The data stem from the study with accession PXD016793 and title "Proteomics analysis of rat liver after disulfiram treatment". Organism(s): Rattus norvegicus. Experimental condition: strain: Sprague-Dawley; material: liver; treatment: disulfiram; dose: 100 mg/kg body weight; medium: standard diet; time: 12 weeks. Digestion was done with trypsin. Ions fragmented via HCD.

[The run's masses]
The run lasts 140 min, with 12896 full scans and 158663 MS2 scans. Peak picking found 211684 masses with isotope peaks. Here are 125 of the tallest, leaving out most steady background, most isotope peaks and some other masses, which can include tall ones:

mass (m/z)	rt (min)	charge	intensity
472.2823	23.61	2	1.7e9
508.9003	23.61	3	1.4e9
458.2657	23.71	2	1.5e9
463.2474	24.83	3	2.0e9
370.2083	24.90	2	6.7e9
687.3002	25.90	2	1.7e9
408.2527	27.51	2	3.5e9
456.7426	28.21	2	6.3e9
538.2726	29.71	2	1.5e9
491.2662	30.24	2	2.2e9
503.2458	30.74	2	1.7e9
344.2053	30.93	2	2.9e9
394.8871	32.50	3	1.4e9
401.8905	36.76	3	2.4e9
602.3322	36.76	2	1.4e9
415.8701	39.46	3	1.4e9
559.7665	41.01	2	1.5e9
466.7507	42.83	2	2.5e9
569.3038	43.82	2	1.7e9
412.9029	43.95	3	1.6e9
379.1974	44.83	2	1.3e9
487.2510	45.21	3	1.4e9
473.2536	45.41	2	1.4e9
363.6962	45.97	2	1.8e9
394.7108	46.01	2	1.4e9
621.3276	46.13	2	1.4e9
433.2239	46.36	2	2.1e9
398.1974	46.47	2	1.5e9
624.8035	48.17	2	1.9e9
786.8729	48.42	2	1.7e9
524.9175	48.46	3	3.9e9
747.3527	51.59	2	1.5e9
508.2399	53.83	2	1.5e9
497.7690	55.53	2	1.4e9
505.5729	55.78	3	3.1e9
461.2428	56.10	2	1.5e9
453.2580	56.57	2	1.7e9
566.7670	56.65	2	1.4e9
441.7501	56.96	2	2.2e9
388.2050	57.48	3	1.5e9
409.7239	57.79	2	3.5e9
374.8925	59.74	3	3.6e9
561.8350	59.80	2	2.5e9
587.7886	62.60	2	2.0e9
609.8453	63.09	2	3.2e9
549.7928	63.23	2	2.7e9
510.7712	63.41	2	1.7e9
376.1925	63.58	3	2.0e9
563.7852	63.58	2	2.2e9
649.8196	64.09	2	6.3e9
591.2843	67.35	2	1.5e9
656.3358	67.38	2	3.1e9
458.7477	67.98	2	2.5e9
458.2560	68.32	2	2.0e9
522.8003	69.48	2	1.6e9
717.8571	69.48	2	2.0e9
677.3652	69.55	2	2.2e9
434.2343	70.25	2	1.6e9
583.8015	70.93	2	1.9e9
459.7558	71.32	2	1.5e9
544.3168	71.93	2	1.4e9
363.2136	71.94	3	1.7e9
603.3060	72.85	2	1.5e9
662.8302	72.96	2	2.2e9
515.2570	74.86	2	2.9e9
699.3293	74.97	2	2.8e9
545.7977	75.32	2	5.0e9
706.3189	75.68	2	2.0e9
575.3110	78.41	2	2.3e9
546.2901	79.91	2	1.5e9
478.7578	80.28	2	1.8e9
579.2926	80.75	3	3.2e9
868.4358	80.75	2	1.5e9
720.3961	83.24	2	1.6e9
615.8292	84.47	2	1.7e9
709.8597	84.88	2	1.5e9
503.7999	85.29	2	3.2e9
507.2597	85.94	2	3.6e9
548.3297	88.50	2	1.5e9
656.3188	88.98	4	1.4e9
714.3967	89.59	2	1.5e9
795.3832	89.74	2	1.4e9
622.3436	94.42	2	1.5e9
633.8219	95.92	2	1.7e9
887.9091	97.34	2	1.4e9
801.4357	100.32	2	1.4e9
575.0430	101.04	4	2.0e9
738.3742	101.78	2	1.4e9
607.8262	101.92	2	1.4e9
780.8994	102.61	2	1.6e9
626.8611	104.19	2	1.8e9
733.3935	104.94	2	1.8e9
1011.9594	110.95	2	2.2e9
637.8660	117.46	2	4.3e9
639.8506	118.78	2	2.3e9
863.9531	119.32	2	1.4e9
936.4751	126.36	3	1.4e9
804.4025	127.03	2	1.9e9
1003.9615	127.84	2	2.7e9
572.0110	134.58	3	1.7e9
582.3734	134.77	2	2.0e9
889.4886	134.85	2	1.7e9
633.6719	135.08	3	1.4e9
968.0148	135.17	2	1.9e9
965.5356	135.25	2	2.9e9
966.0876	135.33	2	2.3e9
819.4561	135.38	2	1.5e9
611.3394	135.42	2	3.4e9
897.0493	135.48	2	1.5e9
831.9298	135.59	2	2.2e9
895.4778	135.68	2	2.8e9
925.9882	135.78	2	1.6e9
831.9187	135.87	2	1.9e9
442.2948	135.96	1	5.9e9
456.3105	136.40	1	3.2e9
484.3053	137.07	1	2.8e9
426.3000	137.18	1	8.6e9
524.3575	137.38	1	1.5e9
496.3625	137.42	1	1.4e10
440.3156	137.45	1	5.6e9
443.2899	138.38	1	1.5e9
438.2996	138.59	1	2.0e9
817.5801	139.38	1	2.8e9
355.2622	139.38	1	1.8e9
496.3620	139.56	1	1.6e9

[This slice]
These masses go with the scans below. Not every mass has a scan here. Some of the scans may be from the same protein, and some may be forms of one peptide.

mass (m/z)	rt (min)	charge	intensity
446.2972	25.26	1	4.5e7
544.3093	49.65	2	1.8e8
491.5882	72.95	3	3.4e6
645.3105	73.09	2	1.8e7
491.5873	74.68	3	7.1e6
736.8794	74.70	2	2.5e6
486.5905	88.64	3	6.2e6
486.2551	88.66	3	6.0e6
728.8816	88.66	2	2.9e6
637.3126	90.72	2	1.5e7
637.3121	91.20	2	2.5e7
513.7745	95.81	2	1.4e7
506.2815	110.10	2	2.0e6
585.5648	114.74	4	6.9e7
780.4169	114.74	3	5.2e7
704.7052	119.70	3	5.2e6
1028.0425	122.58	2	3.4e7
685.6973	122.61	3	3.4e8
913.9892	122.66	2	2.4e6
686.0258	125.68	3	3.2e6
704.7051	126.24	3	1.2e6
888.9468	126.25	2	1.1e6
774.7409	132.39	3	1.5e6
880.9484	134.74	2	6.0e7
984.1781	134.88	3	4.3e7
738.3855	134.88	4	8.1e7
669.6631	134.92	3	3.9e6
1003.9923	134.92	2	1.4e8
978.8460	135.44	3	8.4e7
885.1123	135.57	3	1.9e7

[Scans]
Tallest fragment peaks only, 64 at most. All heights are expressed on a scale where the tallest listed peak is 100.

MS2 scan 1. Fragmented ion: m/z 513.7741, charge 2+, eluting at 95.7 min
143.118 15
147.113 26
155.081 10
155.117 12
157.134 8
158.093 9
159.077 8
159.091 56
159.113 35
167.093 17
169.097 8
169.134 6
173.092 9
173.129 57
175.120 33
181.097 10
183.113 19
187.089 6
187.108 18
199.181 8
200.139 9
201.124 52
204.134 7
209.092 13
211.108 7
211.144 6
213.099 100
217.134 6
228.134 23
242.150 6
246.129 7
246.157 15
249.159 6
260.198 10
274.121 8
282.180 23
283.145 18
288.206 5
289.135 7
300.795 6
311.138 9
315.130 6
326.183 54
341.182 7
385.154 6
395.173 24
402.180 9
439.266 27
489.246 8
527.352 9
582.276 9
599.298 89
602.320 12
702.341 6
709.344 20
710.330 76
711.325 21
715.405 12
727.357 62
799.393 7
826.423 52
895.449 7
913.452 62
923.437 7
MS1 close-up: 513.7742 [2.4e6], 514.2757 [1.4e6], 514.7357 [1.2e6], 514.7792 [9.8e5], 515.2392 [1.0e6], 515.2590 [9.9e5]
Fragment ions:
| m/z | ion |
|---|---|
| 159.11 | internal SV-CO |
| 169.10 | internal SV-H2O |
| 173.13 | a2 |
| 183.11 | b2-H2O |
| 187.11 | internal SV |
| 200.14 | internal VQ-CO |
| 201.12 | b2 |
| 213.10 | y1 |
| 228.13 | internal VQ |
| 246.13 | internal C[+57.0215]L-CO |
| 274.12 | internal C[+57.0215]L |
| 282.18 | b3-H2O |
| 326.18 | y2 |
| 402.18 | internal QC[+57.0215]L |
| 439.27 | y3 |
| 599.30 | y4 |
| 710.33 | y5-NH3 |
| 727.36 | y5 |
| 826.42 | y6 |
| 895.45 | y7-H2O |
| 913.45 | y7 |
Candidate: LSVQC[+57.0215]LLH[+57.0215] (90%)
From: glutathione transferase (Gstt3, A0A8I6GKZ0)

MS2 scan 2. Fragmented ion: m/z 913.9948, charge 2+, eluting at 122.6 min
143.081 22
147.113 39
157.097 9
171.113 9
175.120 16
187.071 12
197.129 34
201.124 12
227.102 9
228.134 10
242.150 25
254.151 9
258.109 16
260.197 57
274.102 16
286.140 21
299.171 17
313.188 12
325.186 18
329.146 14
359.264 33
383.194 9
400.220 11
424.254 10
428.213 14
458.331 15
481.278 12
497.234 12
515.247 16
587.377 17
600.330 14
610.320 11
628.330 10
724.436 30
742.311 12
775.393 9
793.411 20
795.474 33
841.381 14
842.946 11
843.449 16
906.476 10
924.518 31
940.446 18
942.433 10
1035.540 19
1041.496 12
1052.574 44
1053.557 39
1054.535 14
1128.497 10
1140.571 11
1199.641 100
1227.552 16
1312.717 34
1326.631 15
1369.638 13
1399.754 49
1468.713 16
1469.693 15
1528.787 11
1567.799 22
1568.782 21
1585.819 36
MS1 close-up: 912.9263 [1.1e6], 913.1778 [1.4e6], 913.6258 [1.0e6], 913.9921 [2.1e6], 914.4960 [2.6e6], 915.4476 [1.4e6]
Fragment ions:
| m/z | ion |
|---|---|
| 143.08 | b2 |
| 147.11 | y1 |
| 157.10 | internal VG |
| 171.11 | internal AV |
| 187.07 | internal GE |
| 201.12 | internal SL |
| 228.13 | internal AVG |
| 242.15 | b3 |
| 258.11 | internal QE |
| 260.20 | y2 |
| 274.10 | internal GES |
| 286.14 | internal VGE |
| 299.17 | b4 |
| 329.15 | internal QEA |
| 359.26 | y3 |
| 400.22 | a5 |
| 428.21 | b5 |
| 458.33 | y4 |
| 497.23 | b6-H2O |
| 515.25 | b6 |
| 587.38 | y5 |
| 600.33 | y10²⁺ |
| 610.32 | b7-H2O |
| 628.33 | b7 |
| 724.44 | y6 |
| 775.39 | b8 |
| 793.41 | y14²⁺ |
| 795.47 | y7 |
| 842.95 | y15²⁺ |
| 843.45 | y15²⁺ iso1 |
| 924.52 | y8 |
| 1035.54 | y9-NH3 |
| 1052.57 | y9 |
| 1199.64 | y10 |
| 1312.72 | y11 |
| 1369.64 | b13 |
| 1399.75 | y12 |
| 1468.71 | b14 |
| 1528.79 | y13 |
| 1568.78 | y14-NH3 |
| 1585.82 | y14 |
Candidate: AAVGESLFQEAHEVVLK (90%)
From: glutathione transferase (Gstt3, A0A8I6GKZ0)

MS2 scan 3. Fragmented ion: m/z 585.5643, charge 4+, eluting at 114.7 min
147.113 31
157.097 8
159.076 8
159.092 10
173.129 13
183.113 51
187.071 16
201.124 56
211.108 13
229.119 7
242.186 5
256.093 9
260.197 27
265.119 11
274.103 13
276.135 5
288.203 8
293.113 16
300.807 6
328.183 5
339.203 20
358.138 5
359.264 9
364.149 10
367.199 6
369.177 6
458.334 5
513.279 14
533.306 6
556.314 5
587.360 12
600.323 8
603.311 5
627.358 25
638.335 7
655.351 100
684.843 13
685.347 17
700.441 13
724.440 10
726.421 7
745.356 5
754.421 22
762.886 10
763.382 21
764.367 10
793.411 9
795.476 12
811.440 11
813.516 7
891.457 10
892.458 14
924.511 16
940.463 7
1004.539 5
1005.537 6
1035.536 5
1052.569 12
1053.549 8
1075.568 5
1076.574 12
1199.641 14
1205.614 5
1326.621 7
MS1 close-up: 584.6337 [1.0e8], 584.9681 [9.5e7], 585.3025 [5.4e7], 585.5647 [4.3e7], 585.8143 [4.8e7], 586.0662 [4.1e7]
Against scan 2, this peptide measures about 512.25 Da heavier. Shared peaks include scan 2's y4, y6, y7, y8, y9, y10, y10²⁺ and y14²⁺. Moved by the same mass: that scan's b3 to 754.42 (b7 here), b4 to 811.44 (b8 here).
Fragment ions:
| m/z | ion |
|---|---|
| 147.11 | y1 |
| 242.19 | y2-H2O |
| 256.09 | internal GES-H2O |
| 260.20 | y2 |
| 274.10 | internal GES |
| 328.18 | b6²⁺ |
| 359.26 | y3 |
| 458.33 | y4 |
| 513.28 | b4 |
| 600.32 | y10²⁺ |
| 627.36 | a6 |
| 638.34 | b6-NH3 |
| 655.35 | b6 |
| 724.44 | y6 |
| 726.42 | a7 |
| 754.42 | b7 |
| 764.37 | b14-NH3²⁺ |
| 793.41 | y14²⁺ |
| 795.48 | y7 |
| 811.44 | b8 |
| 924.51 | y8 |
| 1035.54 | y9-NH3 |
| 1052.57 | y9 |
| 1199.64 | y10 |
Candidate: QRVEAAVGESLFQEAHEVVLK (98%)
From: glutathione transferase (Gstt3, A0A8I6GKZ0)

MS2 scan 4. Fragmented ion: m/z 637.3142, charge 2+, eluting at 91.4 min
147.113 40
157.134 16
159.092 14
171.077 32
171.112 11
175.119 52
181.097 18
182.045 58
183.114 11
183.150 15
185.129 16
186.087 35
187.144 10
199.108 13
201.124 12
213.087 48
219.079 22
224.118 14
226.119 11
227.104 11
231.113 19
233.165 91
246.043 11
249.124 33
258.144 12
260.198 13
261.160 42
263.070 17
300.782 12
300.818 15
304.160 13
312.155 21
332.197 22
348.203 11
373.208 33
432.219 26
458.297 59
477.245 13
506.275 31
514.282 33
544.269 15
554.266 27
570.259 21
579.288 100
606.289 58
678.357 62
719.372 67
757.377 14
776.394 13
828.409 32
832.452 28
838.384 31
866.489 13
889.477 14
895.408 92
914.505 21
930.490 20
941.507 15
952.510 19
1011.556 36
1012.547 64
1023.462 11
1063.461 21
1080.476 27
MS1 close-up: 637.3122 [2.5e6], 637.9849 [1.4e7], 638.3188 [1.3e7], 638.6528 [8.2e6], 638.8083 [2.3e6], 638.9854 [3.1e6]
Fragment ions:
| m/z | ion |
|---|---|
| 147.11 | y1 |
| 260.20 | y2 |
| 263.07 | b2 |
| 458.30 | y4 |
| 506.28 | y9²⁺ |
| 570.26 | b5 |
| 914.51 | y8 |
| 1011.56 | y9 |
Candidate: DM[+15.9949]PPLMDPTLK (90%)
From: glutathione transferase (Gstt3, A0A8I6GKZ0)

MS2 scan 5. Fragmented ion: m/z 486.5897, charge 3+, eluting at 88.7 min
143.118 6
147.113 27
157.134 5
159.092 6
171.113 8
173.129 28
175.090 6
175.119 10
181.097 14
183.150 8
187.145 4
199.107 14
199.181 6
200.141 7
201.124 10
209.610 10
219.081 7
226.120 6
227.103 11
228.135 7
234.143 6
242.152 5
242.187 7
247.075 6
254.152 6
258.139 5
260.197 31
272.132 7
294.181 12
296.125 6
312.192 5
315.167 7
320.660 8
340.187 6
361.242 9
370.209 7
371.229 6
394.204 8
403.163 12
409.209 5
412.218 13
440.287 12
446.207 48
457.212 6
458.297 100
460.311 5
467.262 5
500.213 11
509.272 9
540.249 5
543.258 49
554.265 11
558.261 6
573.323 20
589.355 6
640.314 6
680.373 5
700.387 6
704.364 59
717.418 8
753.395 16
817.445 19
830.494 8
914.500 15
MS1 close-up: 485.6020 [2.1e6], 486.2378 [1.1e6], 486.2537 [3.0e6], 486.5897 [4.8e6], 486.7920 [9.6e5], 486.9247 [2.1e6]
Fragment ions:
| m/z | ion |
|---|---|
| 147.11 | y1 |
| 171.11 | internal PT-CO |
| 181.10 | internal PT-H2O |
| 199.11 | internal PT |
| 200.14 | b2 |
| 219.08 | internal DM-CO |
| 242.19 | y2-H2O |
| 247.08 | internal DM |
| 260.20 | y2 |
| 272.13 | b5²⁺ |
| 294.18 | internal PTL-H2O |
| 312.19 | internal PTL |
| 315.17 | b3 |
| 320.66 | b6²⁺ |
| 361.24 | y3 |
| 440.29 | y4-H2O |
| 446.21 | b4 |
| 457.21 | internal PLMD |
| 458.30 | y4 |
| 540.25 | b10-NH3²⁺ |
| 543.26 | b5 |
| 554.27 | internal PPLMD |
| 573.32 | y5 |
| 640.31 | b6 |
| 704.36 | y6 |
| 753.40 | b7 |
| 817.45 | y7 |
| 914.50 | y8 |
Candidate: AKDMPPLMDPTLK at M+1 (99%)
From: glutathione transferase (Gstt3, A0A8I6GKZ0)

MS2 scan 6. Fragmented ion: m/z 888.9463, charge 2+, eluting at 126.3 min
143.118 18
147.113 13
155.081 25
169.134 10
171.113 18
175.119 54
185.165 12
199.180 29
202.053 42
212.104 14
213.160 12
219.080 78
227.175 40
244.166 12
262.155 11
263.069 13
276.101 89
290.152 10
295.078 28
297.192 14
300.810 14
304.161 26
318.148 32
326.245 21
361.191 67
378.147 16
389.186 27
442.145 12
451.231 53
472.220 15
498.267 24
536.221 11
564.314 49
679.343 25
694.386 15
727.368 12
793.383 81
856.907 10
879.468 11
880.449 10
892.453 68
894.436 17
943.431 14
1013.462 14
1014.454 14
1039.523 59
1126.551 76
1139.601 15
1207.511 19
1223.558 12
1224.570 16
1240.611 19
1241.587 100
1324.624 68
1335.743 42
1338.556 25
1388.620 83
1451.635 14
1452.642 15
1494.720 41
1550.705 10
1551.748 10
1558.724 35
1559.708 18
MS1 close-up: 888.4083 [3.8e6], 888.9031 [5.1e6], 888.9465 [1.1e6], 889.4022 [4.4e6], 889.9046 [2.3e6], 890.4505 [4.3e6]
Fragment ions:
| m/z | ion |
|---|---|
| 175.12 | y1 |
| 295.08 | b2 |
| 304.16 | y2 |
| 378.15 | b3-CH4SO |
| 442.15 | b3 |
| 498.27 | y4 |
| 694.39 | y6 |
| 879.47 | y8 |
| 1335.74 | y12 |
Candidate: M[+15.9949]M[+15.9949]FPVFLGQPVPPER (90%)
From: glutathione transferase (Gstt3, A0A8I6GKZ0)

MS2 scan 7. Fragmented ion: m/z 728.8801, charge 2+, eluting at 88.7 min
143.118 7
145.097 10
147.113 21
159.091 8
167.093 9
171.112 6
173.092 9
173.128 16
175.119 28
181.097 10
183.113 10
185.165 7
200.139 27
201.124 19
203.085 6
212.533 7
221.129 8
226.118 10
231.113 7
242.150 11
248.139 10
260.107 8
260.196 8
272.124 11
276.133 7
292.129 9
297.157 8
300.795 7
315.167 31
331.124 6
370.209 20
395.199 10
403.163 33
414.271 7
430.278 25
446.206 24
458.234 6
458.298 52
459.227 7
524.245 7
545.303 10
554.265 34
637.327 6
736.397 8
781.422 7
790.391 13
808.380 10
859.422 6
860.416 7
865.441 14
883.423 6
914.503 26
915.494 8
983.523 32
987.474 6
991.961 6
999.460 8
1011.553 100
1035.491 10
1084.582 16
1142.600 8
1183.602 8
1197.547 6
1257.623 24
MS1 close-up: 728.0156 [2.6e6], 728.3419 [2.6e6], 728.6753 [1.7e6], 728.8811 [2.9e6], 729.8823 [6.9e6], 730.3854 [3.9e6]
Relative to scan 4, this peptide measures about 183.13 Da heavier. The peaks in common include that scan's y1, y2, y4, y8 and y9. Moved by the same mass: scan 4's b2 to 446.21 (b4 here).
Fragment ions:
| m/z | ion |
|---|---|
| 147.11 | y1 |
| 183.11 | b2-NH3 |
| 200.14 | b2 |
| 260.20 | y2 |
| 297.16 | b3-H2O |
| 315.17 | b3 |
| 446.21 | b4 |
| 458.30 | y4 |
| 554.27 | internal PPLMD |
| 914.50 | y8 |
| 999.46 | b9 |
| 1011.55 | y9 |
| 1142.60 | y10 |
| 1257.62 | y11 |
Candidate: AKDMPPLMDPTLK (99%)
From: glutathione transferase (Gstt3, A0A8I6GKZ0)

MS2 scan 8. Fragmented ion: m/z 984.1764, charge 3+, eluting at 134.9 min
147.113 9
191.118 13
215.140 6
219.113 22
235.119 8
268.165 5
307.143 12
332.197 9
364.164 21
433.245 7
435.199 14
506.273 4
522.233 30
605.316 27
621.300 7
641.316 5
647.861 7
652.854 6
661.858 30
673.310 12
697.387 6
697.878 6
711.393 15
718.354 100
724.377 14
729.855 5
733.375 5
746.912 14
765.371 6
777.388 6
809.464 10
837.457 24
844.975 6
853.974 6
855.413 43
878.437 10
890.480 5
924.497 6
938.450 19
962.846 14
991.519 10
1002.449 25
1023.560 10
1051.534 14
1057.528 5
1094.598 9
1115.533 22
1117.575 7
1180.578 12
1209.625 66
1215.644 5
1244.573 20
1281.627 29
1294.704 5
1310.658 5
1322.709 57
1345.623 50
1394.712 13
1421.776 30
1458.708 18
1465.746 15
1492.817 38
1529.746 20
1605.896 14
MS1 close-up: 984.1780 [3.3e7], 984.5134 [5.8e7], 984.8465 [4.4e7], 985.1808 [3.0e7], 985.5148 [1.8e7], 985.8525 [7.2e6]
Fragment ions:
| m/z | ion |
|---|---|
| 147.11 | y1 |
| 191.12 | a2 |
| 215.14 | internal LT |
| 219.11 | b2 |
| 235.12 | internal PH |
| 307.14 | y2 |
| 332.20 | b3 |
| 364.16 | y3 |
| 433.25 | b4 |
| 435.20 | y4 |
| 522.23 | y5 |
| 605.32 | b12²⁺ |
| 621.30 | y6 |
| 641.32 | y12-CH4SO²⁺ |
| 652.85 | b13-H2O²⁺ |
| 661.86 | b13²⁺ |
| 673.31 | y12²⁺ |
| 711.39 | b14²⁺ |
| 718.35 | y7 |
| 724.38 | b7 |
| 729.86 | y13²⁺ |
| 733.38 | y14-CH4SO²⁺ |
| 746.91 | b15²⁺ |
| 765.37 | y14²⁺ |
| 809.46 | a8 |
| 837.46 | b8 |
| 844.98 | b17-H2O²⁺ |
| 853.97 | b17²⁺ |
| 855.41 | y8 |
| 924.50 | b9 |
| 938.45 | y9-CH4SO |
| 962.85 | precursor-CH4SO³⁺ |
| 1002.45 | y9 |
| 1023.56 | b10 |
| 1051.53 | y10-CH4SO |
| 1057.53 | y20²⁺ |
| 1094.60 | b11 |
| 1115.53 | y10 |
| 1180.58 | y11-CH4SO |
| 1209.63 | b12 |
| 1244.57 | y11 |
| 1281.63 | y12-CH4SO |
| 1322.71 | b13 |
| 1345.62 | y12 |
| 1394.71 | y13-CH4SO |
| 1421.78 | b14 |
| 1458.71 | y13 |
| 1465.75 | y14-CH4SO |
| 1492.82 | b15 |
| 1529.75 | y14 |
| 1605.90 | b16 |
Candidate: AFLTGPHISVADLVAITELM[+15.9949]HPVSAGC[+57.0215]K (99%)
From: glutathione transferase (Gstt3, A0A8I6GKZ0)

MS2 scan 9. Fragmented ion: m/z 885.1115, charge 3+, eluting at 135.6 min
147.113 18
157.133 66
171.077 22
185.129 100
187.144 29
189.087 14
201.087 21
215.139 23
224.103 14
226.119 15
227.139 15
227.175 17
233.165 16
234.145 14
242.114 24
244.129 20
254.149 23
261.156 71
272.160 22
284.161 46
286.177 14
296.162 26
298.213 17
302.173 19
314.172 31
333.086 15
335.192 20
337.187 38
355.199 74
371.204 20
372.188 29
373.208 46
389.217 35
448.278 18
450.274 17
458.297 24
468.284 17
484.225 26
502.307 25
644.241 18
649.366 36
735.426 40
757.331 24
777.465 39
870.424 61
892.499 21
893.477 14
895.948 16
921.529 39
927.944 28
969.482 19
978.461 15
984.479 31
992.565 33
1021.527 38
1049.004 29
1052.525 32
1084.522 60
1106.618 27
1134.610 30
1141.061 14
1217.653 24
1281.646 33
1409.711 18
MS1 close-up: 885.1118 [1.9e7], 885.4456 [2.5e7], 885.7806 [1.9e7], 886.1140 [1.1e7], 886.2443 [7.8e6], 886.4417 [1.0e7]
Fragment ions:
| m/z | ion |
|---|---|
| 147.11 | y1 |
| 157.13 | a2 |
| 171.08 | internal ST-H2O |
| 185.13 | b2 |
| 187.14 | internal TL-CO |
| 189.09 | internal ST |
| 201.09 | internal AE |
| 215.14 | internal TL |
| 244.13 | y2-NH3 |
| 254.15 | b3-H2O |
| 261.16 | y2 |
| 272.16 | b3 |
| 284.16 | internal STL-H2O |
| 286.18 | internal TLA |
| 296.16 | internal LAE-H2O |
| 302.17 | internal STL |
| 314.17 | internal LAE |
| 333.09 | internal DGC[+57.0215] |
| 355.20 | b4-H2O |
| 371.20 | y3-H2O |
| 372.19 | y3-NH3 |
| 373.21 | b4 |
| 389.22 | y3 |
| 468.28 | b5-H2O |
| 502.31 | y4 |
| 649.37 | y5 |
| 777.47 | y6 |
| 870.42 | y14²⁺ |
| 892.50 | y7 |
| 927.94 | y15²⁺ |
| 984.48 | y16²⁺ |
| 1021.53 | y8 |
| 1049.00 | y17²⁺ |
| 1052.53 | y18-CH4SO²⁺ |
| 1084.52 | y18²⁺ |
| 1134.61 | y9 |
| 1141.06 | y19²⁺ |
| 1217.65 | y10-CH4SO |
| 1281.65 | y10 |
| 1409.71 | y11 |
Candidate: LASTLAELDGC[+57.0215]LQM[+15.9949]LEDKFLQNK (99%)
From: glutathione transferase (Gstt3, A0A8I6GKZ0)

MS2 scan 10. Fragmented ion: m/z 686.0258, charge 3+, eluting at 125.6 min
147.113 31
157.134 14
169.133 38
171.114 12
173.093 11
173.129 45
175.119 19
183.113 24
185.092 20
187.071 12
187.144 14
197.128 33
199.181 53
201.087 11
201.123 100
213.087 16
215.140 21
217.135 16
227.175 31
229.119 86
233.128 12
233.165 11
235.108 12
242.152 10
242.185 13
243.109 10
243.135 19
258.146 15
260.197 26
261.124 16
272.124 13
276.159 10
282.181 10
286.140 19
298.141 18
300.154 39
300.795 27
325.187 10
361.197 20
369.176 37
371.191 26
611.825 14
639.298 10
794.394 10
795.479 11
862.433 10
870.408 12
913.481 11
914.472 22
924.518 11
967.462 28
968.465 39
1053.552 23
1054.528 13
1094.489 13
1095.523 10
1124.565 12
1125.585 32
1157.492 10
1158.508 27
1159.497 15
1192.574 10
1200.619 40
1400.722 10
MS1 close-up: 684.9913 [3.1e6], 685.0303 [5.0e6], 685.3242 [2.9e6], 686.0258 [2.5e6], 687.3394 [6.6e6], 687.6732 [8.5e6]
Relative to scan 2, this peptide measures about 229.08 Da heavier. The peaks in common include scan 2's y1, y2, y7 and y8.
Fragment ions:
| m/z | ion |
|---|---|
| 147.11 | y1 |
| 201.12 | a2 |
| 229.12 | b2 |
| 242.19 | y2-H2O |
| 260.20 | y2 |
| 272.12 | internal EAA |
| 286.14 | internal VGE |
| 300.15 | b3 |
| 371.19 | b4 |
| 795.48 | y7 |
| 914.47 | y17²⁺ |
| 924.52 | y8 |
| 1053.55 | y9 |
| 1200.62 | y10 |
| 1400.72 | y12 |
Candidate: VEAAVGESLFQ[+0.9840]EAHEVVLK (99%)
From: glutathione transferase (Gstt3, A0A8I6GKZ0)

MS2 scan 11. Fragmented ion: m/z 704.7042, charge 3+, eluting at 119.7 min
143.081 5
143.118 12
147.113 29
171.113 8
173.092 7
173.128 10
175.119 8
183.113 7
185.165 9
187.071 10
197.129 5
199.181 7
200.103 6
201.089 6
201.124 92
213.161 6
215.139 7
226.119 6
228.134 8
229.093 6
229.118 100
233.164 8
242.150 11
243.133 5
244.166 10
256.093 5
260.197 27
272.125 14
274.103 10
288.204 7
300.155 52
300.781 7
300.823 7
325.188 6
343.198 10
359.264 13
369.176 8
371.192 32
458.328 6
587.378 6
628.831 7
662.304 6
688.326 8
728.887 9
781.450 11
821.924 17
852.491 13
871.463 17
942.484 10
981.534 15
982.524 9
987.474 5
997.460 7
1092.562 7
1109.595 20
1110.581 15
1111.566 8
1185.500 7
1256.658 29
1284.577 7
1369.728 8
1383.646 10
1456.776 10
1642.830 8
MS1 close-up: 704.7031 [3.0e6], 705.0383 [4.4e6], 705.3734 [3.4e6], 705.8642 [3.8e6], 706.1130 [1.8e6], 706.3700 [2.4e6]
Compared with scan 10, the neutral mass is about 56.04 Da heavier. Recurring here: that scan's b2, b3, b4, y1 and y2. Moved by the same mass, divided by the ion's charge: scan 10's y9 to 1109.60, y10 to 1256.66, y12 to 1456.78, y17²⁺ to 942.48.
Fragment ions:
| m/z | ion |
|---|---|
| 143.08 | internal AA |
| 143.12 | internal AV-CO |
| 147.11 | y1 |
| 171.11 | internal AV |
| 185.17 | internal VL-CO |
| 187.07 | internal GE |
| 201.12 | a2 |
| 213.16 | internal VL |
| 228.13 | internal AVG |
| 229.12 | b2 |
| 242.15 | internal AAV |
| 256.09 | internal GES-H2O |
| 260.20 | y2 |
| 272.13 | internal EAA |
| 274.10 | internal GES |
| 300.16 | b3 |
| 343.20 | a4 |
| 359.26 | y3 |
| 371.19 | b4 |
| 458.33 | y4 |
| 587.38 | y5 |
| 628.83 | y10²⁺ |
| 728.89 | y12²⁺ |
| 781.45 | y6 |
| 821.92 | y14²⁺ |
| 852.49 | y7 |
| 871.46 | y15²⁺ |
| 942.48 | y17²⁺ |
| 981.53 | y8 |
| 1092.56 | y9-NH3 |
| 1109.60 | y9 |
| 1256.66 | y10 |
| 1369.73 | y11 |
| 1456.78 | y12 |
| 1642.83 | y14 |
Candidate: VEAAVGESLFQEAH[+57.0215]EVVLK (90%)
From: glutathione transferase (Gstt3, A0A8I6GKZ0)

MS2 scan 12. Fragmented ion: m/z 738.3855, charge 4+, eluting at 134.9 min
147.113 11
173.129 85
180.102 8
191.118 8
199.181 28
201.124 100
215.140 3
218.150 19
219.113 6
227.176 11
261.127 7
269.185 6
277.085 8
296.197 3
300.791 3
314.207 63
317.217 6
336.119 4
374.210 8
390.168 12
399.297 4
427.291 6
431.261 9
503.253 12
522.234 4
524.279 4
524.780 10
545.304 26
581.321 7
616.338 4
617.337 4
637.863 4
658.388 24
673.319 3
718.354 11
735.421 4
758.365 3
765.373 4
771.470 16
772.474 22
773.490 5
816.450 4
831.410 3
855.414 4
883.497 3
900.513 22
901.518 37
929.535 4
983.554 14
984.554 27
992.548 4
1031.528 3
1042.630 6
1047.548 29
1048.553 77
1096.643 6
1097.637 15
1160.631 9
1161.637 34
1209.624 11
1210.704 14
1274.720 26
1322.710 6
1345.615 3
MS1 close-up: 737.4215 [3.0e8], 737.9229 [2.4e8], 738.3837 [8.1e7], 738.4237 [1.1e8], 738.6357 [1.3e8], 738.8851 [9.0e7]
Same neutral mass as scan 8, in a different charge state and at about the same time. Recurring here: that scan's b13, y1, y5, y7, y8, y12, y12²⁺ and y14²⁺.
Fragment ions:
| m/z | ion |
|---|---|
| 147.11 | y1 |
| 191.12 | a2 |
| 219.11 | b2 |
| 522.23 | y5 |
| 673.32 | y12²⁺ |
| 718.35 | y7 |
| 765.37 | y14²⁺ |
| 855.41 | y8 |
| 1048.55 | b20²⁺ |
| 1209.62 | b12 |
| 1322.71 | b13 |
| 1345.62 | y12 |
Candidate: AFLTGPHISVADLVAITELM[+15.9949]HPVSAGC[+57.0215]K (90%)
From: glutathione transferase (Gstt3, A0A8I6GKZ0)
Probably co-isolated: TVLIM[+15.9949]ELINNVAK, 2+, precursor 737.42. Ions: b2 201.12, y2 218.15, b3 314.21, y3 317.22, b4 427.29, y4 431.26, y5 545.30, y6 658.39, y7 771.47, b7 816.45, y8 900.51, b8 929.54, y9 1047.55, y10 1160.63

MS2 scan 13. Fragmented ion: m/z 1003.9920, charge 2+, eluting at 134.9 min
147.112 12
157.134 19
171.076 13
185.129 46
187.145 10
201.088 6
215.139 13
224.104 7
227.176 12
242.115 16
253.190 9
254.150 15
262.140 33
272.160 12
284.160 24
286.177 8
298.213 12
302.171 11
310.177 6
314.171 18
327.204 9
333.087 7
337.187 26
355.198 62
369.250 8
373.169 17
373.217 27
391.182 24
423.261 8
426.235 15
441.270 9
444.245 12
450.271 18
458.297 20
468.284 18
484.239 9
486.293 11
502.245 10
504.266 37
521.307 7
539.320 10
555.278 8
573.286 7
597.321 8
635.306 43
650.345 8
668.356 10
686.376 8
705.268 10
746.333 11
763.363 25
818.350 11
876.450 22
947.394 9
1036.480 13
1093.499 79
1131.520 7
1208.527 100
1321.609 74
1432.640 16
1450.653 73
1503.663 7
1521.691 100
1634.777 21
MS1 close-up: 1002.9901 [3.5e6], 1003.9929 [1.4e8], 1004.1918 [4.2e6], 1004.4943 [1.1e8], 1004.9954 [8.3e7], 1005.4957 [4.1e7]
Compared with scan 9, the neutral mass is about 646.34 Da lighter. Shared peaks include scan 9's b2, b3 and y1. Moved by the same mass: scan 9's y10 to 635.31 (y5 here), y11 to 763.36 (y6 here).
Fragment ions:
| m/z | ion |
|---|---|
| 147.11 | y1 |
| 157.13 | a2 |
| 185.13 | b2 |
| 187.15 | internal TL-CO |
| 201.09 | internal AE |
| 215.14 | internal TL |
| 254.15 | b3-H2O |
| 262.14 | y2 |
| 272.16 | b3 |
| 284.16 | internal STL-H2O |
| 286.18 | internal TLA |
| 302.17 | internal STL |
| 314.17 | internal LAE |
| 333.09 | internal DGC[+57.0215] |
| 355.20 | b4-H2O |
| 373.17 | y3-H2O |
| 391.18 | y3 |
| 458.30 | a5 |
| 468.28 | b5-H2O |
| 486.29 | b5 |
| 504.27 | y4 |
| 539.32 | b6-H2O |
| 635.31 | y5 |
| 668.36 | b7-H2O |
| 686.38 | b7 |
| 746.33 | y6-NH3 |
| 763.36 | y6 |
| 876.45 | y7 |
| 1036.48 | y8 |
| 1093.50 | y9 |
| 1208.53 | y10 |
| 1321.61 | y11 |
| 1432.64 | y12-H2O |
| 1450.65 | y12 |
| 1521.69 | y13 |
| 1634.78 | y14 |
Candidate: LASTLAELDGC[+57.0215]LQMLEDK (99%)
From: glutathione transferase (Gstt3, A0A8I6GKZ0)

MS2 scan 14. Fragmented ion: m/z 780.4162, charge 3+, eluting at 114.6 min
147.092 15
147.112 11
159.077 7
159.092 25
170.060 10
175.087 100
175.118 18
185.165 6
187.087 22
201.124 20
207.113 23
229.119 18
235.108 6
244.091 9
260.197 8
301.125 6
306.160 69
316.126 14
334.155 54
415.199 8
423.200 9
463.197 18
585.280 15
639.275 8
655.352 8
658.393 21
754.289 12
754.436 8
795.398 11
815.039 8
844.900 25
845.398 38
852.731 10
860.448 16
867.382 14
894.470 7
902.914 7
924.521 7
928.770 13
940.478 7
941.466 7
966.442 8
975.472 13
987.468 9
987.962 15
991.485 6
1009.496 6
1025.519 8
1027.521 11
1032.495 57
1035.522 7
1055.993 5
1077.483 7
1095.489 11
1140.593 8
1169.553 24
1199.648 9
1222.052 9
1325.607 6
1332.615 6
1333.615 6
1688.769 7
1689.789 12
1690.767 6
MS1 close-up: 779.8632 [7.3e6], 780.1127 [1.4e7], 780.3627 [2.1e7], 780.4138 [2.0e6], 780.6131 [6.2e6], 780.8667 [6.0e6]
The same neutral mass as scan 3, at another charge and at about the same time. Shared peaks include scan 3's b6, y1, y2, y8 and y10.
Fragment ions:
| m/z | ion |
|---|---|
| 147.11 | y1 |
| 260.20 | y2 |
| 655.35 | b6 |
| 924.52 | y8 |
| 940.48 | b9 |
| 941.47 | b17²⁺ |
| 1009.50 | b10-H2O |
| 1027.52 | b10 |
| 1140.59 | b11 |
| 1199.65 | y10 |
Candidate: QRVEAAVGESLFQEAHEVVLK (90%)
From: glutathione transferase (Gstt3, A0A8I6GKZ0)

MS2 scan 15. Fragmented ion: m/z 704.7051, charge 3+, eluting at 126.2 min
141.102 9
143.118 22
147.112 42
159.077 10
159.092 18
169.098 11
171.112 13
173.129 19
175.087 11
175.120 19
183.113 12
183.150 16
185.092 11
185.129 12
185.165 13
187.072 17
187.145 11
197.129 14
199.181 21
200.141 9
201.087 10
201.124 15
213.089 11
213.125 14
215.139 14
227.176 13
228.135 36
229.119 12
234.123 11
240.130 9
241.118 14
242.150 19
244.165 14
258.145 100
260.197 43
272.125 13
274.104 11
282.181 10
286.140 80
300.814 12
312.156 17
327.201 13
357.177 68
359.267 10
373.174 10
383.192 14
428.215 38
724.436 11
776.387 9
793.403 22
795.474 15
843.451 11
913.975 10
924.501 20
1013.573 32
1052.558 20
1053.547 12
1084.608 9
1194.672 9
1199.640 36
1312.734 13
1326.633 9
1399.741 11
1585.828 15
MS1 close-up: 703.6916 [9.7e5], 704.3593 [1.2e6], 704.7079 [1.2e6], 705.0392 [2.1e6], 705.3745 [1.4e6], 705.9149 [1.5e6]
The same precursor as scan 11, but 7 min later. A modification may sit on another residue here, which would move the fragments between the two sites. Recurring here: that scan's y1, y2 and y3.
Fragment ions:
| m/z | ion |
|---|---|
| 143.12 | internal AV-CO |
| 147.11 | y1 |
| 159.08 | internal GE-CO |
| 171.11 | internal AV |
| 173.13 | internal SL-CO |
| 183.11 | internal SL-H2O |
| 187.07 | internal GE |
| 201.09 | internal EA |
| 201.12 | internal SL |
| 228.14 | internal AVG |
| 229.12 | internal EV |
| 242.15 | internal AAV |
| 258.15 | a2 |
| 260.20 | y2 |
| 272.13 | internal EAA |
| 274.10 | internal GES |
| 286.14 | b2 |
| 357.18 | b3 |
| 359.27 | y3 |
| 373.17 | internal VGES |
| 428.22 | b4 |
| 724.44 | y6 |
| 793.40 | y14²⁺ |
| 795.47 | y7 |
| 913.98 | y17²⁺ |
| 924.50 | y8 |
| 1052.56 | y9 |
| 1199.64 | y10 |
| 1312.73 | y11 |
| 1399.74 | y12 |
| 1585.83 | y14 |
Candidate: [+57.0215]-VEAAVGESLFQEAHEVVLK (70%)
From: glutathione transferase (Gstt3, A0A8I6GKZ0), if the peptide is right

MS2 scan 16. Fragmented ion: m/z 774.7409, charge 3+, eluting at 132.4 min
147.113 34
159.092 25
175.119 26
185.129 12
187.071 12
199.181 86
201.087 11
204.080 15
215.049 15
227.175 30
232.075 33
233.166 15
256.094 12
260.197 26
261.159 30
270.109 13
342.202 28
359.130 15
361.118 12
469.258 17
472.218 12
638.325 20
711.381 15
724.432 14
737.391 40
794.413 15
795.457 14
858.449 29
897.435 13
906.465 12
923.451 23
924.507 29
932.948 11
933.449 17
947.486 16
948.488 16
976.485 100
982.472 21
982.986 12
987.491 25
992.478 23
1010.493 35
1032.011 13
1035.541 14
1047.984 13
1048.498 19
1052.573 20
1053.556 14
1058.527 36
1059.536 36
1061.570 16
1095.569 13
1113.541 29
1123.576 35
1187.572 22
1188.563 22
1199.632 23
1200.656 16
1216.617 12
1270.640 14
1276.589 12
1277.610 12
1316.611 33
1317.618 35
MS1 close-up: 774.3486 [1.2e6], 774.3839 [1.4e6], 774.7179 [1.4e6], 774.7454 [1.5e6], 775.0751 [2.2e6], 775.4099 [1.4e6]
Relative to scan 14, this peptide measures about 17.03 Da lighter. Recurring here: scan 14's y1, y2, y8 and y10. Moved by the same mass, divided by the ion's charge: scan 14's b6 to 638.33, b9 to 923.45, b10 to 1010.49, b11 to 1123.58, b17²⁺ to 932.95.
Fragment ions:
| m/z | ion |
|---|---|
| 147.11 | y1 |
| 260.20 | y2 |
| 638.33 | b6 |
| 724.43 | y6 |
| 737.39 | b7 |
| 794.41 | b8 |
| 795.46 | y7 |
| 923.45 | b9 |
| 924.51 | y8 |
| 932.95 | b17²⁺ |
| 933.45 | b17²⁺ iso1 |
| 982.47 | b18²⁺ |
| 992.48 | b10-H2O |
| 1010.49 | b10 |
| 1032.01 | b19²⁺ |
| 1035.54 | y9-NH3 |
| 1052.57 | y9 |
| 1095.57 | a11 |
| 1123.58 | b11 |
| 1199.63 | y10 |
| 1270.64 | b12 |
Candidate: [-17.0265]-QRVEAAVGESLFQEAHEVVLK (99%)
From: glutathione transferase (Gstt3, A0A8I6GKZ0)
Probably co-isolated: AC[+57.0215]EEAEFELFFR, 2+, precursor 774.35. Ions: y1 175.12, b2 232.08, b3 361.12, y3 469.26, y5 711.38, y6 858.45, y7 987.49, y8 1058.53, y9 1187.57, y10 1316.61

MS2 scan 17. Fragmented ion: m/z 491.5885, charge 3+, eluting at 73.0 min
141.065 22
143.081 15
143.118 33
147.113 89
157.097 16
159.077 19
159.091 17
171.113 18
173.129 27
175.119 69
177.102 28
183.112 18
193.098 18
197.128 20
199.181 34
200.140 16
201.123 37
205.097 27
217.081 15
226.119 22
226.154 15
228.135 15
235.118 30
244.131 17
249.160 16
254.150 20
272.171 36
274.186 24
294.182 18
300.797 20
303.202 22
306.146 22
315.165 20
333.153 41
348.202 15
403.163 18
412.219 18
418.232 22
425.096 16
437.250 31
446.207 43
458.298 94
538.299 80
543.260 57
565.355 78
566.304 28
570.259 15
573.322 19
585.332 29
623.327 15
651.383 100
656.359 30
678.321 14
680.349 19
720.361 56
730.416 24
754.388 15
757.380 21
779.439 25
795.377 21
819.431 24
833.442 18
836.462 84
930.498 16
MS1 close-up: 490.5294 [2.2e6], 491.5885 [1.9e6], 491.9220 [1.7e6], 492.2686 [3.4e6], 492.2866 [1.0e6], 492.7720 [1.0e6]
Compared with scan 7, the neutral mass is about 16.00 Da heavier. The peaks in common include that scan's b2, b3, b4, y1 and y4. Moved by the same mass: scan 7's y8 to 930.50.
Fragment ions:
| m/z | ion |
|---|---|
| 147.11 | y1 |
| 183.11 | b2-NH3 |
| 200.14 | b2 |
| 315.17 | b3 |
| 446.21 | b4 |
| 458.30 | y4 |
| 543.26 | b5 |
| 570.26 | internal PPLM[+15.9949]D |
| 573.32 | y5 |
| 656.36 | y6-CH4SO |
| 720.36 | y6 |
| 833.44 | y7 |
| 930.50 | y8 |
Candidate: AKDMPPLM[+15.9949]DPTLK (99%)
From: glutathione transferase (Gstt3, A0A8I6GKZ0)
Probably co-isolated: FGQLTYVR, 2+, precursor 492.27. Ions: y1 175.12, b2 205.10, y2 274.19, b3 333.15, y3 437.25, y4 538.30, y5 651.38, y6 779.44, y7 836.46

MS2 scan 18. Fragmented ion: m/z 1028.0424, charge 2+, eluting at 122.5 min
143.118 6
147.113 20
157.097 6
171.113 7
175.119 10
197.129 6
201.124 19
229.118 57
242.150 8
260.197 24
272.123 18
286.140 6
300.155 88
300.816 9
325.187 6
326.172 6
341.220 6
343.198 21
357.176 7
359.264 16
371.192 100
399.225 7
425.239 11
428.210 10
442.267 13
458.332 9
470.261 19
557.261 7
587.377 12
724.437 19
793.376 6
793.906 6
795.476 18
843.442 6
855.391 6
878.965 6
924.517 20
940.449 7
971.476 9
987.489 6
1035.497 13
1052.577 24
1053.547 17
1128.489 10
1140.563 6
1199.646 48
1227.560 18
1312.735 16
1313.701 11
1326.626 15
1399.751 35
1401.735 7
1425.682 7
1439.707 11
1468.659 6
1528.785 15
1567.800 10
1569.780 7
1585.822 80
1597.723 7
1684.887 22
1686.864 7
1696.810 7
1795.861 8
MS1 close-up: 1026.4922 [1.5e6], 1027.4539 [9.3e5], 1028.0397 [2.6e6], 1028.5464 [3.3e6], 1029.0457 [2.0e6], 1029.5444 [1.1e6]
Relative to scan 11, the neutral mass is about 57.02 Da lighter. Shared peaks include scan 11's b2, b3, b4, y1, y2, y3, y4 and y5. Shifted by that mass: scan 11's y6 to 724.44, y7 to 795.48, y8 to 924.52, y9 to 1052.58, y10 to 1199.65.
Fragment ions:
| m/z | ion |
|---|---|
| 143.12 | internal AV-CO |
| 147.11 | y1 |
| 157.10 | internal VG |
| 171.11 | internal AV |
| 201.12 | a2 |
| 229.12 | b2 |
| 242.15 | internal AAV |
| 260.20 | y2 |
| 272.12 | internal EAA |
| 286.14 | internal VGE |
| 300.16 | b3 |
| 343.20 | a4 |
| 357.18 | internal AVGE |
| 359.26 | y3 |
| 371.19 | b4 |
| 442.27 | a5 |
| 458.33 | y4 |
| 470.26 | b5 |
| 587.38 | y5 |
| 724.44 | y6 |
| 795.48 | y7 |
| 924.52 | y8 |
| 1052.58 | y9 |
| 1199.65 | y10 |
| 1312.74 | y11 |
| 1399.75 | y12 |
| 1528.79 | y13 |
| 1567.80 | y14-H2O |
| 1585.82 | y14 |
| 1597.72 | b15 |
| 1684.89 | y15 |
| 1696.81 | b16 |
| 1795.86 | b17 |
Candidate: VEAAVGESLFQEAHEVVLK (99%)
From: glutathione transferase (Gstt3, A0A8I6GKZ0)

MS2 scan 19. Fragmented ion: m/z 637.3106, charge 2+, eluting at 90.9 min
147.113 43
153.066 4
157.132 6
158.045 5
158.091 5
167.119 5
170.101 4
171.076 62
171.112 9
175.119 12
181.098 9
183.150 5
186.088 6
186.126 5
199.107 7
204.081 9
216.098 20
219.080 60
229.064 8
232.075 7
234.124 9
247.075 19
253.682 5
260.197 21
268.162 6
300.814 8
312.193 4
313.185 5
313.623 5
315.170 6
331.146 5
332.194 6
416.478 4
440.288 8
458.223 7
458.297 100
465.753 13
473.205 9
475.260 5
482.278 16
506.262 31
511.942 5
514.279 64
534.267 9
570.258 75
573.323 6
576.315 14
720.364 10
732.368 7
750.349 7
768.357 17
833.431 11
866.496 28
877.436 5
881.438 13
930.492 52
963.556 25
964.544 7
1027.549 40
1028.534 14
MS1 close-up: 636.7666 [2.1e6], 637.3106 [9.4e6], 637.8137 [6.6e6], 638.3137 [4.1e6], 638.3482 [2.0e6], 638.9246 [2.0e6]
Same precursor as scan 4. A modification may sit on another residue here, which would move the fragments between the two sites. Recurring here: that scan's y1, y2 and y4.
Fragment ions:
| m/z | ion |
|---|---|
| 147.11 | y1 |
| 171.11 | internal PT-CO |
| 181.10 | internal PT-H2O |
| 199.11 | internal PT |
| 219.08 | a2 |
| 229.06 | b2-H2O |
| 247.08 | b2 |
| 260.20 | y2 |
| 312.19 | internal PTL |
| 440.29 | y4-H2O |
| 458.30 | y4 |
| 465.75 | y8²⁺ |
| 473.21 | internal PLM[+15.9949]D |
| 482.28 | y9-CH4SO²⁺ |
| 514.28 | y9²⁺ |
| 570.26 | internal PPLM[+15.9949]D |
| 573.32 | y5 |
| 720.36 | y6 |
| 866.50 | y8-CH4SO |
| 930.49 | y8 |
| 963.56 | y9-CH4SO |
| 1027.55 | y9 |
Candidate: DMPPLM[+15.9949]DPTLK (99%)
From: glutathione transferase (Gstt3, A0A8I6GKZ0)

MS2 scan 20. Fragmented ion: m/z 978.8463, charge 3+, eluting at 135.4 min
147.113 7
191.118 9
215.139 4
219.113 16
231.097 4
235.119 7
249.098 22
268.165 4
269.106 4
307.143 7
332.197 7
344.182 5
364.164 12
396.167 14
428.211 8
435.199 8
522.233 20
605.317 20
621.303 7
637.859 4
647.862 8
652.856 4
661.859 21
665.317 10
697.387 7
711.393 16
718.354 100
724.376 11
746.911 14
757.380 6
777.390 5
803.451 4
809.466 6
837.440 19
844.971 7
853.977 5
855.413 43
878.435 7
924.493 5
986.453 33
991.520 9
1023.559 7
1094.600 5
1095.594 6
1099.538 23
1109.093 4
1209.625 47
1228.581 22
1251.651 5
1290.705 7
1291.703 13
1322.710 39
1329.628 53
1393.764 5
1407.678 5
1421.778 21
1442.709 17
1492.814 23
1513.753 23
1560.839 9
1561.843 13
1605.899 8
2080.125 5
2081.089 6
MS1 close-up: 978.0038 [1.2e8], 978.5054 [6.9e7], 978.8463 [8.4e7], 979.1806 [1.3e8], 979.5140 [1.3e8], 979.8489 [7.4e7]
Relative to scan 8, this peptide measures about 15.99 Da lighter. The peaks in common include scan 8's y1, y2, y3, y4, y5, y6, y7 and y8. Moved by the same mass, divided by the ion's charge: that scan's y9 to 986.45, y10 to 1099.54, y11 to 1228.58, y12 to 1329.63, y12²⁺ to 665.32.
Fragment ions:
| m/z | ion |
|---|---|
| 147.11 | y1 |
| 191.12 | a2 |
| 215.14 | internal LT |
| 219.11 | b2 |
| 231.10 | internal TE |
| 235.12 | internal PH |
| 269.11 | internal MH |
| 307.14 | y2 |
| 332.20 | b3 |
| 344.18 | internal ITE |
| 364.16 | y3 |
| 428.21 | y8²⁺ |
| 435.20 | y4 |
| 522.23 | y5 |
| 605.32 | b12²⁺ |
| 621.30 | y6 |
| 652.86 | b13-H2O²⁺ |
| 661.86 | b13²⁺ |
| 665.32 | y12²⁺ |
| 711.39 | b14²⁺ |
| 718.35 | y7 |
| 724.38 | b7 |
| 746.91 | b15²⁺ |
| 757.38 | y14²⁺ |
| 803.45 | b16²⁺ |
| 844.97 | b17-H2O²⁺ |
| 853.98 | b17²⁺ |
| 855.41 | y8 |
| 924.49 | b9 |
| 986.45 | y9 |
| 1023.56 | b10 |
| 1094.60 | b11 |
| 1095.59 | b11 iso1 |
| 1099.54 | y10 |
| 1109.09 | b21²⁺ |
| 1209.63 | b12 |
| 1228.58 | y11 |
| 1251.65 | y24²⁺ |
| 1322.71 | b13 |
| 1329.63 | y12 |
| 1421.78 | b14 |
| 1442.71 | y13 |
| 1492.81 | b15 |
| 1513.75 | y14 |
| 1605.90 | b16 |
| 2080.13 | b20 |
Candidate: AFLTGPHISVADLVAITELMHPVSAGC[+57.0215]K (99%)
From: glutathione transferase (Gstt3, A0A8I6GKZ0)

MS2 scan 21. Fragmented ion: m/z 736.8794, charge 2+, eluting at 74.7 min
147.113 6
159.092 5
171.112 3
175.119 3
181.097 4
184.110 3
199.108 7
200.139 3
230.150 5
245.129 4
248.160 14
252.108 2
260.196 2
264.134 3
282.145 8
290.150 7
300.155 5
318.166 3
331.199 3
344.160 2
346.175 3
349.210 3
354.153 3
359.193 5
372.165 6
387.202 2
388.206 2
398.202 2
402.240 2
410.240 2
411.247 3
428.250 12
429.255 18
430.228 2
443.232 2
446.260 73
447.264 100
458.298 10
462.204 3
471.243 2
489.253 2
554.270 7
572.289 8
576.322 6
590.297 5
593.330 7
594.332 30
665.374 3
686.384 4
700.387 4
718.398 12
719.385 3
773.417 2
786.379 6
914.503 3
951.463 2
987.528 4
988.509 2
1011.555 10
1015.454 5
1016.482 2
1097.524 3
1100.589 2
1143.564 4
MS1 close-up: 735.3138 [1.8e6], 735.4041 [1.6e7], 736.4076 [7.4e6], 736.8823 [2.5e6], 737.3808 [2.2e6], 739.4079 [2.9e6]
The same neutral mass as scan 17, in a different charge state, but 2 min later. A modification may sit on another residue here, which would move the fragments between the two sites. Recurring here: scan 17's b2, y1 and y4.
Fragment ions:
| m/z | ion |
|---|---|
| 147.11 | y1 |
| 200.14 | b2 |
| 260.20 | y2 |
| 398.20 | b4-CH4SO |
| 458.30 | y4 |
| 462.20 | b4 |
| 914.50 | y8 |
| 951.46 | b9-CH4SO |
| 1011.56 | y9 |
| 1015.45 | b9 |
Candidate: AKDM[+15.9949]PPLMDPTLK (90%)
From: glutathione transferase (Gstt3, A0A8I6GKZ0)

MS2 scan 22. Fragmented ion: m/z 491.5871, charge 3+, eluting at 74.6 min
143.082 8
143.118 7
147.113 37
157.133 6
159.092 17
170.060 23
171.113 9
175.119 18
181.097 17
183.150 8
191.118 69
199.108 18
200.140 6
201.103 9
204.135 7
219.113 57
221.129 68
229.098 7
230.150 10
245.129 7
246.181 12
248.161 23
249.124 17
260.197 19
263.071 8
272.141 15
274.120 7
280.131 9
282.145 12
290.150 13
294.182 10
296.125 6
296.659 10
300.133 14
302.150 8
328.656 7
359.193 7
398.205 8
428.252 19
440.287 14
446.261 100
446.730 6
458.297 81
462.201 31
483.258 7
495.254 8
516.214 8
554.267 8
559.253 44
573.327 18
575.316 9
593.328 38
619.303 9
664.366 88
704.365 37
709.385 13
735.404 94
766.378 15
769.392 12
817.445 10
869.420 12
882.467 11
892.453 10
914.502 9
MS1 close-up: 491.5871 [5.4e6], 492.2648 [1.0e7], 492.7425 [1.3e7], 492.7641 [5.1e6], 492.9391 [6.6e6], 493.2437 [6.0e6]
The same precursor as scan 17, but 2 min later. A modification may sit on another residue here, which would move the fragments between the two sites. Recurring here: scan 17's b2, y1, y4 and y5.
Fragment ions:
| m/z | ion |
|---|---|
| 147.11 | y1 |
| 200.14 | b2 |
| 260.20 | y2 |
| 280.13 | b5²⁺ |
| 328.66 | b6²⁺ |
| 398.21 | b4-CH4SO |
| 440.29 | y4-H2O |
| 458.30 | y4 |
| 462.20 | b4 |
| 495.25 | b5-CH4SO |
| 554.27 | internal PPLMD |
| 559.25 | b5 |
| 573.33 | y5 |
| 704.37 | y6 |
| 769.39 | b7 |
| 817.45 | y7 |
| 914.50 | y8 |
Candidate: AKDM[+15.9949]PPLMDPTLK (99%)
From: glutathione transferase (Gstt3, A0A8I6GKZ0)

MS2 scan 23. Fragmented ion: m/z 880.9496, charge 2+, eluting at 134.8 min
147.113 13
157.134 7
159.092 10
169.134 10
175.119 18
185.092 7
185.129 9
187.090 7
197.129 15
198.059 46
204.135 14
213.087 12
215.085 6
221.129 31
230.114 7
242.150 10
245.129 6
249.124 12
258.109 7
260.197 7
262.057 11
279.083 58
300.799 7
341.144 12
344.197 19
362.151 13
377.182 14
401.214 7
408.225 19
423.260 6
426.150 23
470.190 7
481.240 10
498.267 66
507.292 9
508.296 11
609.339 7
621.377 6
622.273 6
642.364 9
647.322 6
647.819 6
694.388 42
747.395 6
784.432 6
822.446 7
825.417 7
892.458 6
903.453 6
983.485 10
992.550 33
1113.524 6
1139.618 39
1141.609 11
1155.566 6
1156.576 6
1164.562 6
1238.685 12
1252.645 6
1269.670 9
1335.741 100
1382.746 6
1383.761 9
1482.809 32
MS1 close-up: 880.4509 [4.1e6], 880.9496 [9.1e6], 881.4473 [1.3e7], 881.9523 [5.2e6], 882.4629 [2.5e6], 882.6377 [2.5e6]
Against scan 6, the neutral mass is about 15.99 Da lighter. Recurring here: scan 6's y1, y4, y6 and y12. Shifted by that mass: that scan's b2 to 279.08, b3 to 426.15.
Fragment ions:
| m/z | ion |
|---|---|
| 169.13 | internal PV-CO |
| 175.12 | y1 |
| 197.13 | internal PV |
| 215.09 | b2-CH4SO |
| 245.13 | internal FP |
| 279.08 | b2 |
| 344.20 | internal FPV |
| 362.15 | b3-CH4SO |
| 401.21 | y3 |
| 426.15 | b3 |
| 481.24 | y4-NH3 |
| 498.27 | y4 |
| 622.27 | b5 |
| 642.36 | internal PVFLGQ |
| 694.39 | y6 |
| 822.45 | y7 |
| 992.55 | y9 |
| 1139.62 | y10 |
| 1164.56 | b10 |
| 1238.69 | y11 |
| 1335.74 | y12 |
| 1482.81 | y13 |
Candidate: MM[+15.9949]FPVFLGQPVPPER (75%); else M[+15.9949]MFPVFLGQPVPPER (25%)
From: glutathione transferase (Gstt3, A0A8I6GKZ0)

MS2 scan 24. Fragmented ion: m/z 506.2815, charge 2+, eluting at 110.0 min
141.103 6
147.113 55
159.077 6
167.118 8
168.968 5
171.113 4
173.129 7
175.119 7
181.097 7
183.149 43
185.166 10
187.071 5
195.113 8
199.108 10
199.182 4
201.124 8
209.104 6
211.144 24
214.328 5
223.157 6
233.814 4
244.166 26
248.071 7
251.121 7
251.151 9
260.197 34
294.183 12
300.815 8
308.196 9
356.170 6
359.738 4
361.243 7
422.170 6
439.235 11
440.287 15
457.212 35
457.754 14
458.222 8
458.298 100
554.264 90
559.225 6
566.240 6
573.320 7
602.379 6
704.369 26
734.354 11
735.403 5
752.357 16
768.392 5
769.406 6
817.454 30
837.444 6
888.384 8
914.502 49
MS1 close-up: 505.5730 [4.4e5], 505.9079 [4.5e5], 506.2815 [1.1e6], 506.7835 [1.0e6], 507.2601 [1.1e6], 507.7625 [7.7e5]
Compared with scan 7, the neutral mass is about 445.20 Da lighter. The peaks in common include scan 7's y1, y2, y4 and y8. Moved by the same mass: scan 7's b9 to 554.26 (b5 here).
Fragment ions:
| m/z | ion |
|---|---|
| 147.11 | y1 |
| 167.12 | a2 |
| 171.11 | internal PT-CO |
| 181.10 | internal PT-H2O |
| 183.15 | internal PL-CO |
| 195.11 | b2 |
| 199.11 | internal PT |
| 211.14 | internal PL |
| 260.20 | y2 |
| 308.20 | b3 |
| 361.24 | y3 |
| 439.24 | b4 |
| 440.29 | y4-H2O |
| 457.21 | internal PLMD |
| 457.75 | y8²⁺ |
| 458.30 | y4 |
| 554.26 | b5 |
| 573.32 | y5 |
| 704.37 | y6 |
| 734.35 | b7-H2O |
| 752.36 | b7 |
| 817.45 | y7 |
| 914.50 | y8 |
Candidate: PPLMDPTLK (99%)
From: glutathione transferase (Gstt3, A0A8I6GKZ0)

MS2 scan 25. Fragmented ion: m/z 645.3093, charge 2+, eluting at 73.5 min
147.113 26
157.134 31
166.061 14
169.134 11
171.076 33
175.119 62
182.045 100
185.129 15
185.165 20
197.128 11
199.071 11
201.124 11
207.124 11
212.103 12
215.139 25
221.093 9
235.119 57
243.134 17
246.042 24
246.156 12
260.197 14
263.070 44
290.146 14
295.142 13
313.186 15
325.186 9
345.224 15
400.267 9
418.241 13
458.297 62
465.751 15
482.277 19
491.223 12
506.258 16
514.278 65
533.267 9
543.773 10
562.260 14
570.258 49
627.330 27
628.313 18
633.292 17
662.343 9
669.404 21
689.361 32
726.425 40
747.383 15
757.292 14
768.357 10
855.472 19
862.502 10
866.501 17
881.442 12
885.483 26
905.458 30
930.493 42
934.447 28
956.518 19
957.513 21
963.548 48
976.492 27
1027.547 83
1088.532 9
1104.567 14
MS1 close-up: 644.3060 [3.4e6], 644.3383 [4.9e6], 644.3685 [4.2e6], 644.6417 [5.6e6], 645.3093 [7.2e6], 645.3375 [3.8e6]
Against scan 4, the neutral mass is about 15.99 Da heavier. The peaks in common include scan 4's b2, b5, y1, y2 and y4. Moved by the same mass, divided by the ion's charge: scan 4's y8 to 930.49, y9 to 1027.55, y9²⁺ to 514.28.
Fragment ions:
| m/z | ion |
|---|---|
| 147.11 | y1 |
| 199.07 | b2-CH4SO |
| 260.20 | y2 |
| 263.07 | b2 |
| 458.30 | y4 |
| 465.75 | y8²⁺ |
| 482.28 | y9-CH4SO²⁺ |
| 506.26 | b5-CH4SO |
| 514.28 | y9²⁺ |
| 570.26 | b5 |
| 866.50 | y8-CH4SO |
| 930.49 | y8 |
| 963.55 | y9-CH4SO |
| 1027.55 | y9 |
Candidate: DM[+15.9949]PPLM[+15.9949]DPTLK (99%)
From: glutathione transferase (Gstt3, A0A8I6GKZ0)

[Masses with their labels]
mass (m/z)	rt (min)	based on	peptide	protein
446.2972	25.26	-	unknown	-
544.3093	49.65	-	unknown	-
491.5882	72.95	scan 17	AKDMPPLM[+15.9949]DPTLK	Gstt3
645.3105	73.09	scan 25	DM[+15.9949]PPLM[+15.9949]DPTLK	Gstt3
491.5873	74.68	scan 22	AKDM[+15.9949]PPLMDPTLK	Gstt3
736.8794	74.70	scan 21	AKDM[+15.9949]PPLMDPTLK	Gstt3
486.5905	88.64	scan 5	AKDMPPLMDPTLK at M+1	Gstt3
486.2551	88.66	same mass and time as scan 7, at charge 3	AKDMPPLMDPTLK	Gstt3
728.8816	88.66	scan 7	AKDMPPLMDPTLK	Gstt3
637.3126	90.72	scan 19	DMPPLM[+15.9949]DPTLK	Gstt3
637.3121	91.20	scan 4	DM[+15.9949]PPLMDPTLK	Gstt3
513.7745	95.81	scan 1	LSVQC[+57.0215]LLH[+57.0215]	Gstt3
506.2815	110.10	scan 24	PPLMDPTLK	Gstt3
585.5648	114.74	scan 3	QRVEAAVGESLFQEAHEVVLK	Gstt3
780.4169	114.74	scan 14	QRVEAAVGESLFQEAHEVVLK	Gstt3
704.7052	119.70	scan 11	VEAAVGESLFQEAH[+57.0215]EVVLK	Gstt3
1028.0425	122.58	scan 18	VEAAVGESLFQEAHEVVLK	Gstt3
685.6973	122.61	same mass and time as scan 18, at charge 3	VEAAVGESLFQEAHEVVLK	Gstt3
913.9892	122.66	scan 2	AAVGESLFQEAHEVVLK	Gstt3
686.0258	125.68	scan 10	VEAAVGESLFQ[+0.9840]EAHEVVLK	Gstt3
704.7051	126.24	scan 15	[+57.0215]-VEAAVGESLFQEAHEVVLK (uncertain)	Gstt3, if the peptide is right
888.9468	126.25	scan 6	M[+15.9949]M[+15.9949]FPVFLGQPVPPER	Gstt3
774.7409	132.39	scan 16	[-17.0265]-QRVEAAVGESLFQEAHEVVLK	Gstt3
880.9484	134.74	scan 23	MM[+15.9949]FPVFLGQPVPPER (site uncertain)	Gstt3
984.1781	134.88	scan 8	AFLTGPHISVADLVAITELM[+15.9949]HPVSAGC[+57.0215]K	Gstt3
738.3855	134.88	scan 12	AFLTGPHISVADLVAITELM[+15.9949]HPVSAGC[+57.0215]K	Gstt3
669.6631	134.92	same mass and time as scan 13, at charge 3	LASTLAELDGC[+57.0215]LQMLEDK	Gstt3
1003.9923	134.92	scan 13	LASTLAELDGC[+57.0215]LQMLEDK	Gstt3
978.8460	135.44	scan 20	AFLTGPHISVADLVAITELMHPVSAGC[+57.0215]K	Gstt3
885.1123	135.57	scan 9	LASTLAELDGC[+57.0215]LQM[+15.9949]LEDKFLQNK	Gstt3

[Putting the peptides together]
- Scans 1, 2, 3, 4, 5, 6, 7, 8, 9, 10, 11, 12, 13, 14, 16, 17, 18, 19, 20, 21, 22, 23, 24 and 25: 11 peptides of glutathione transferase (Gstt3, A0A8I6GKZ0). These scans cover residues 175-240, 253-286 and 291-298 of its 298 residues. Scan 15 may belong here too.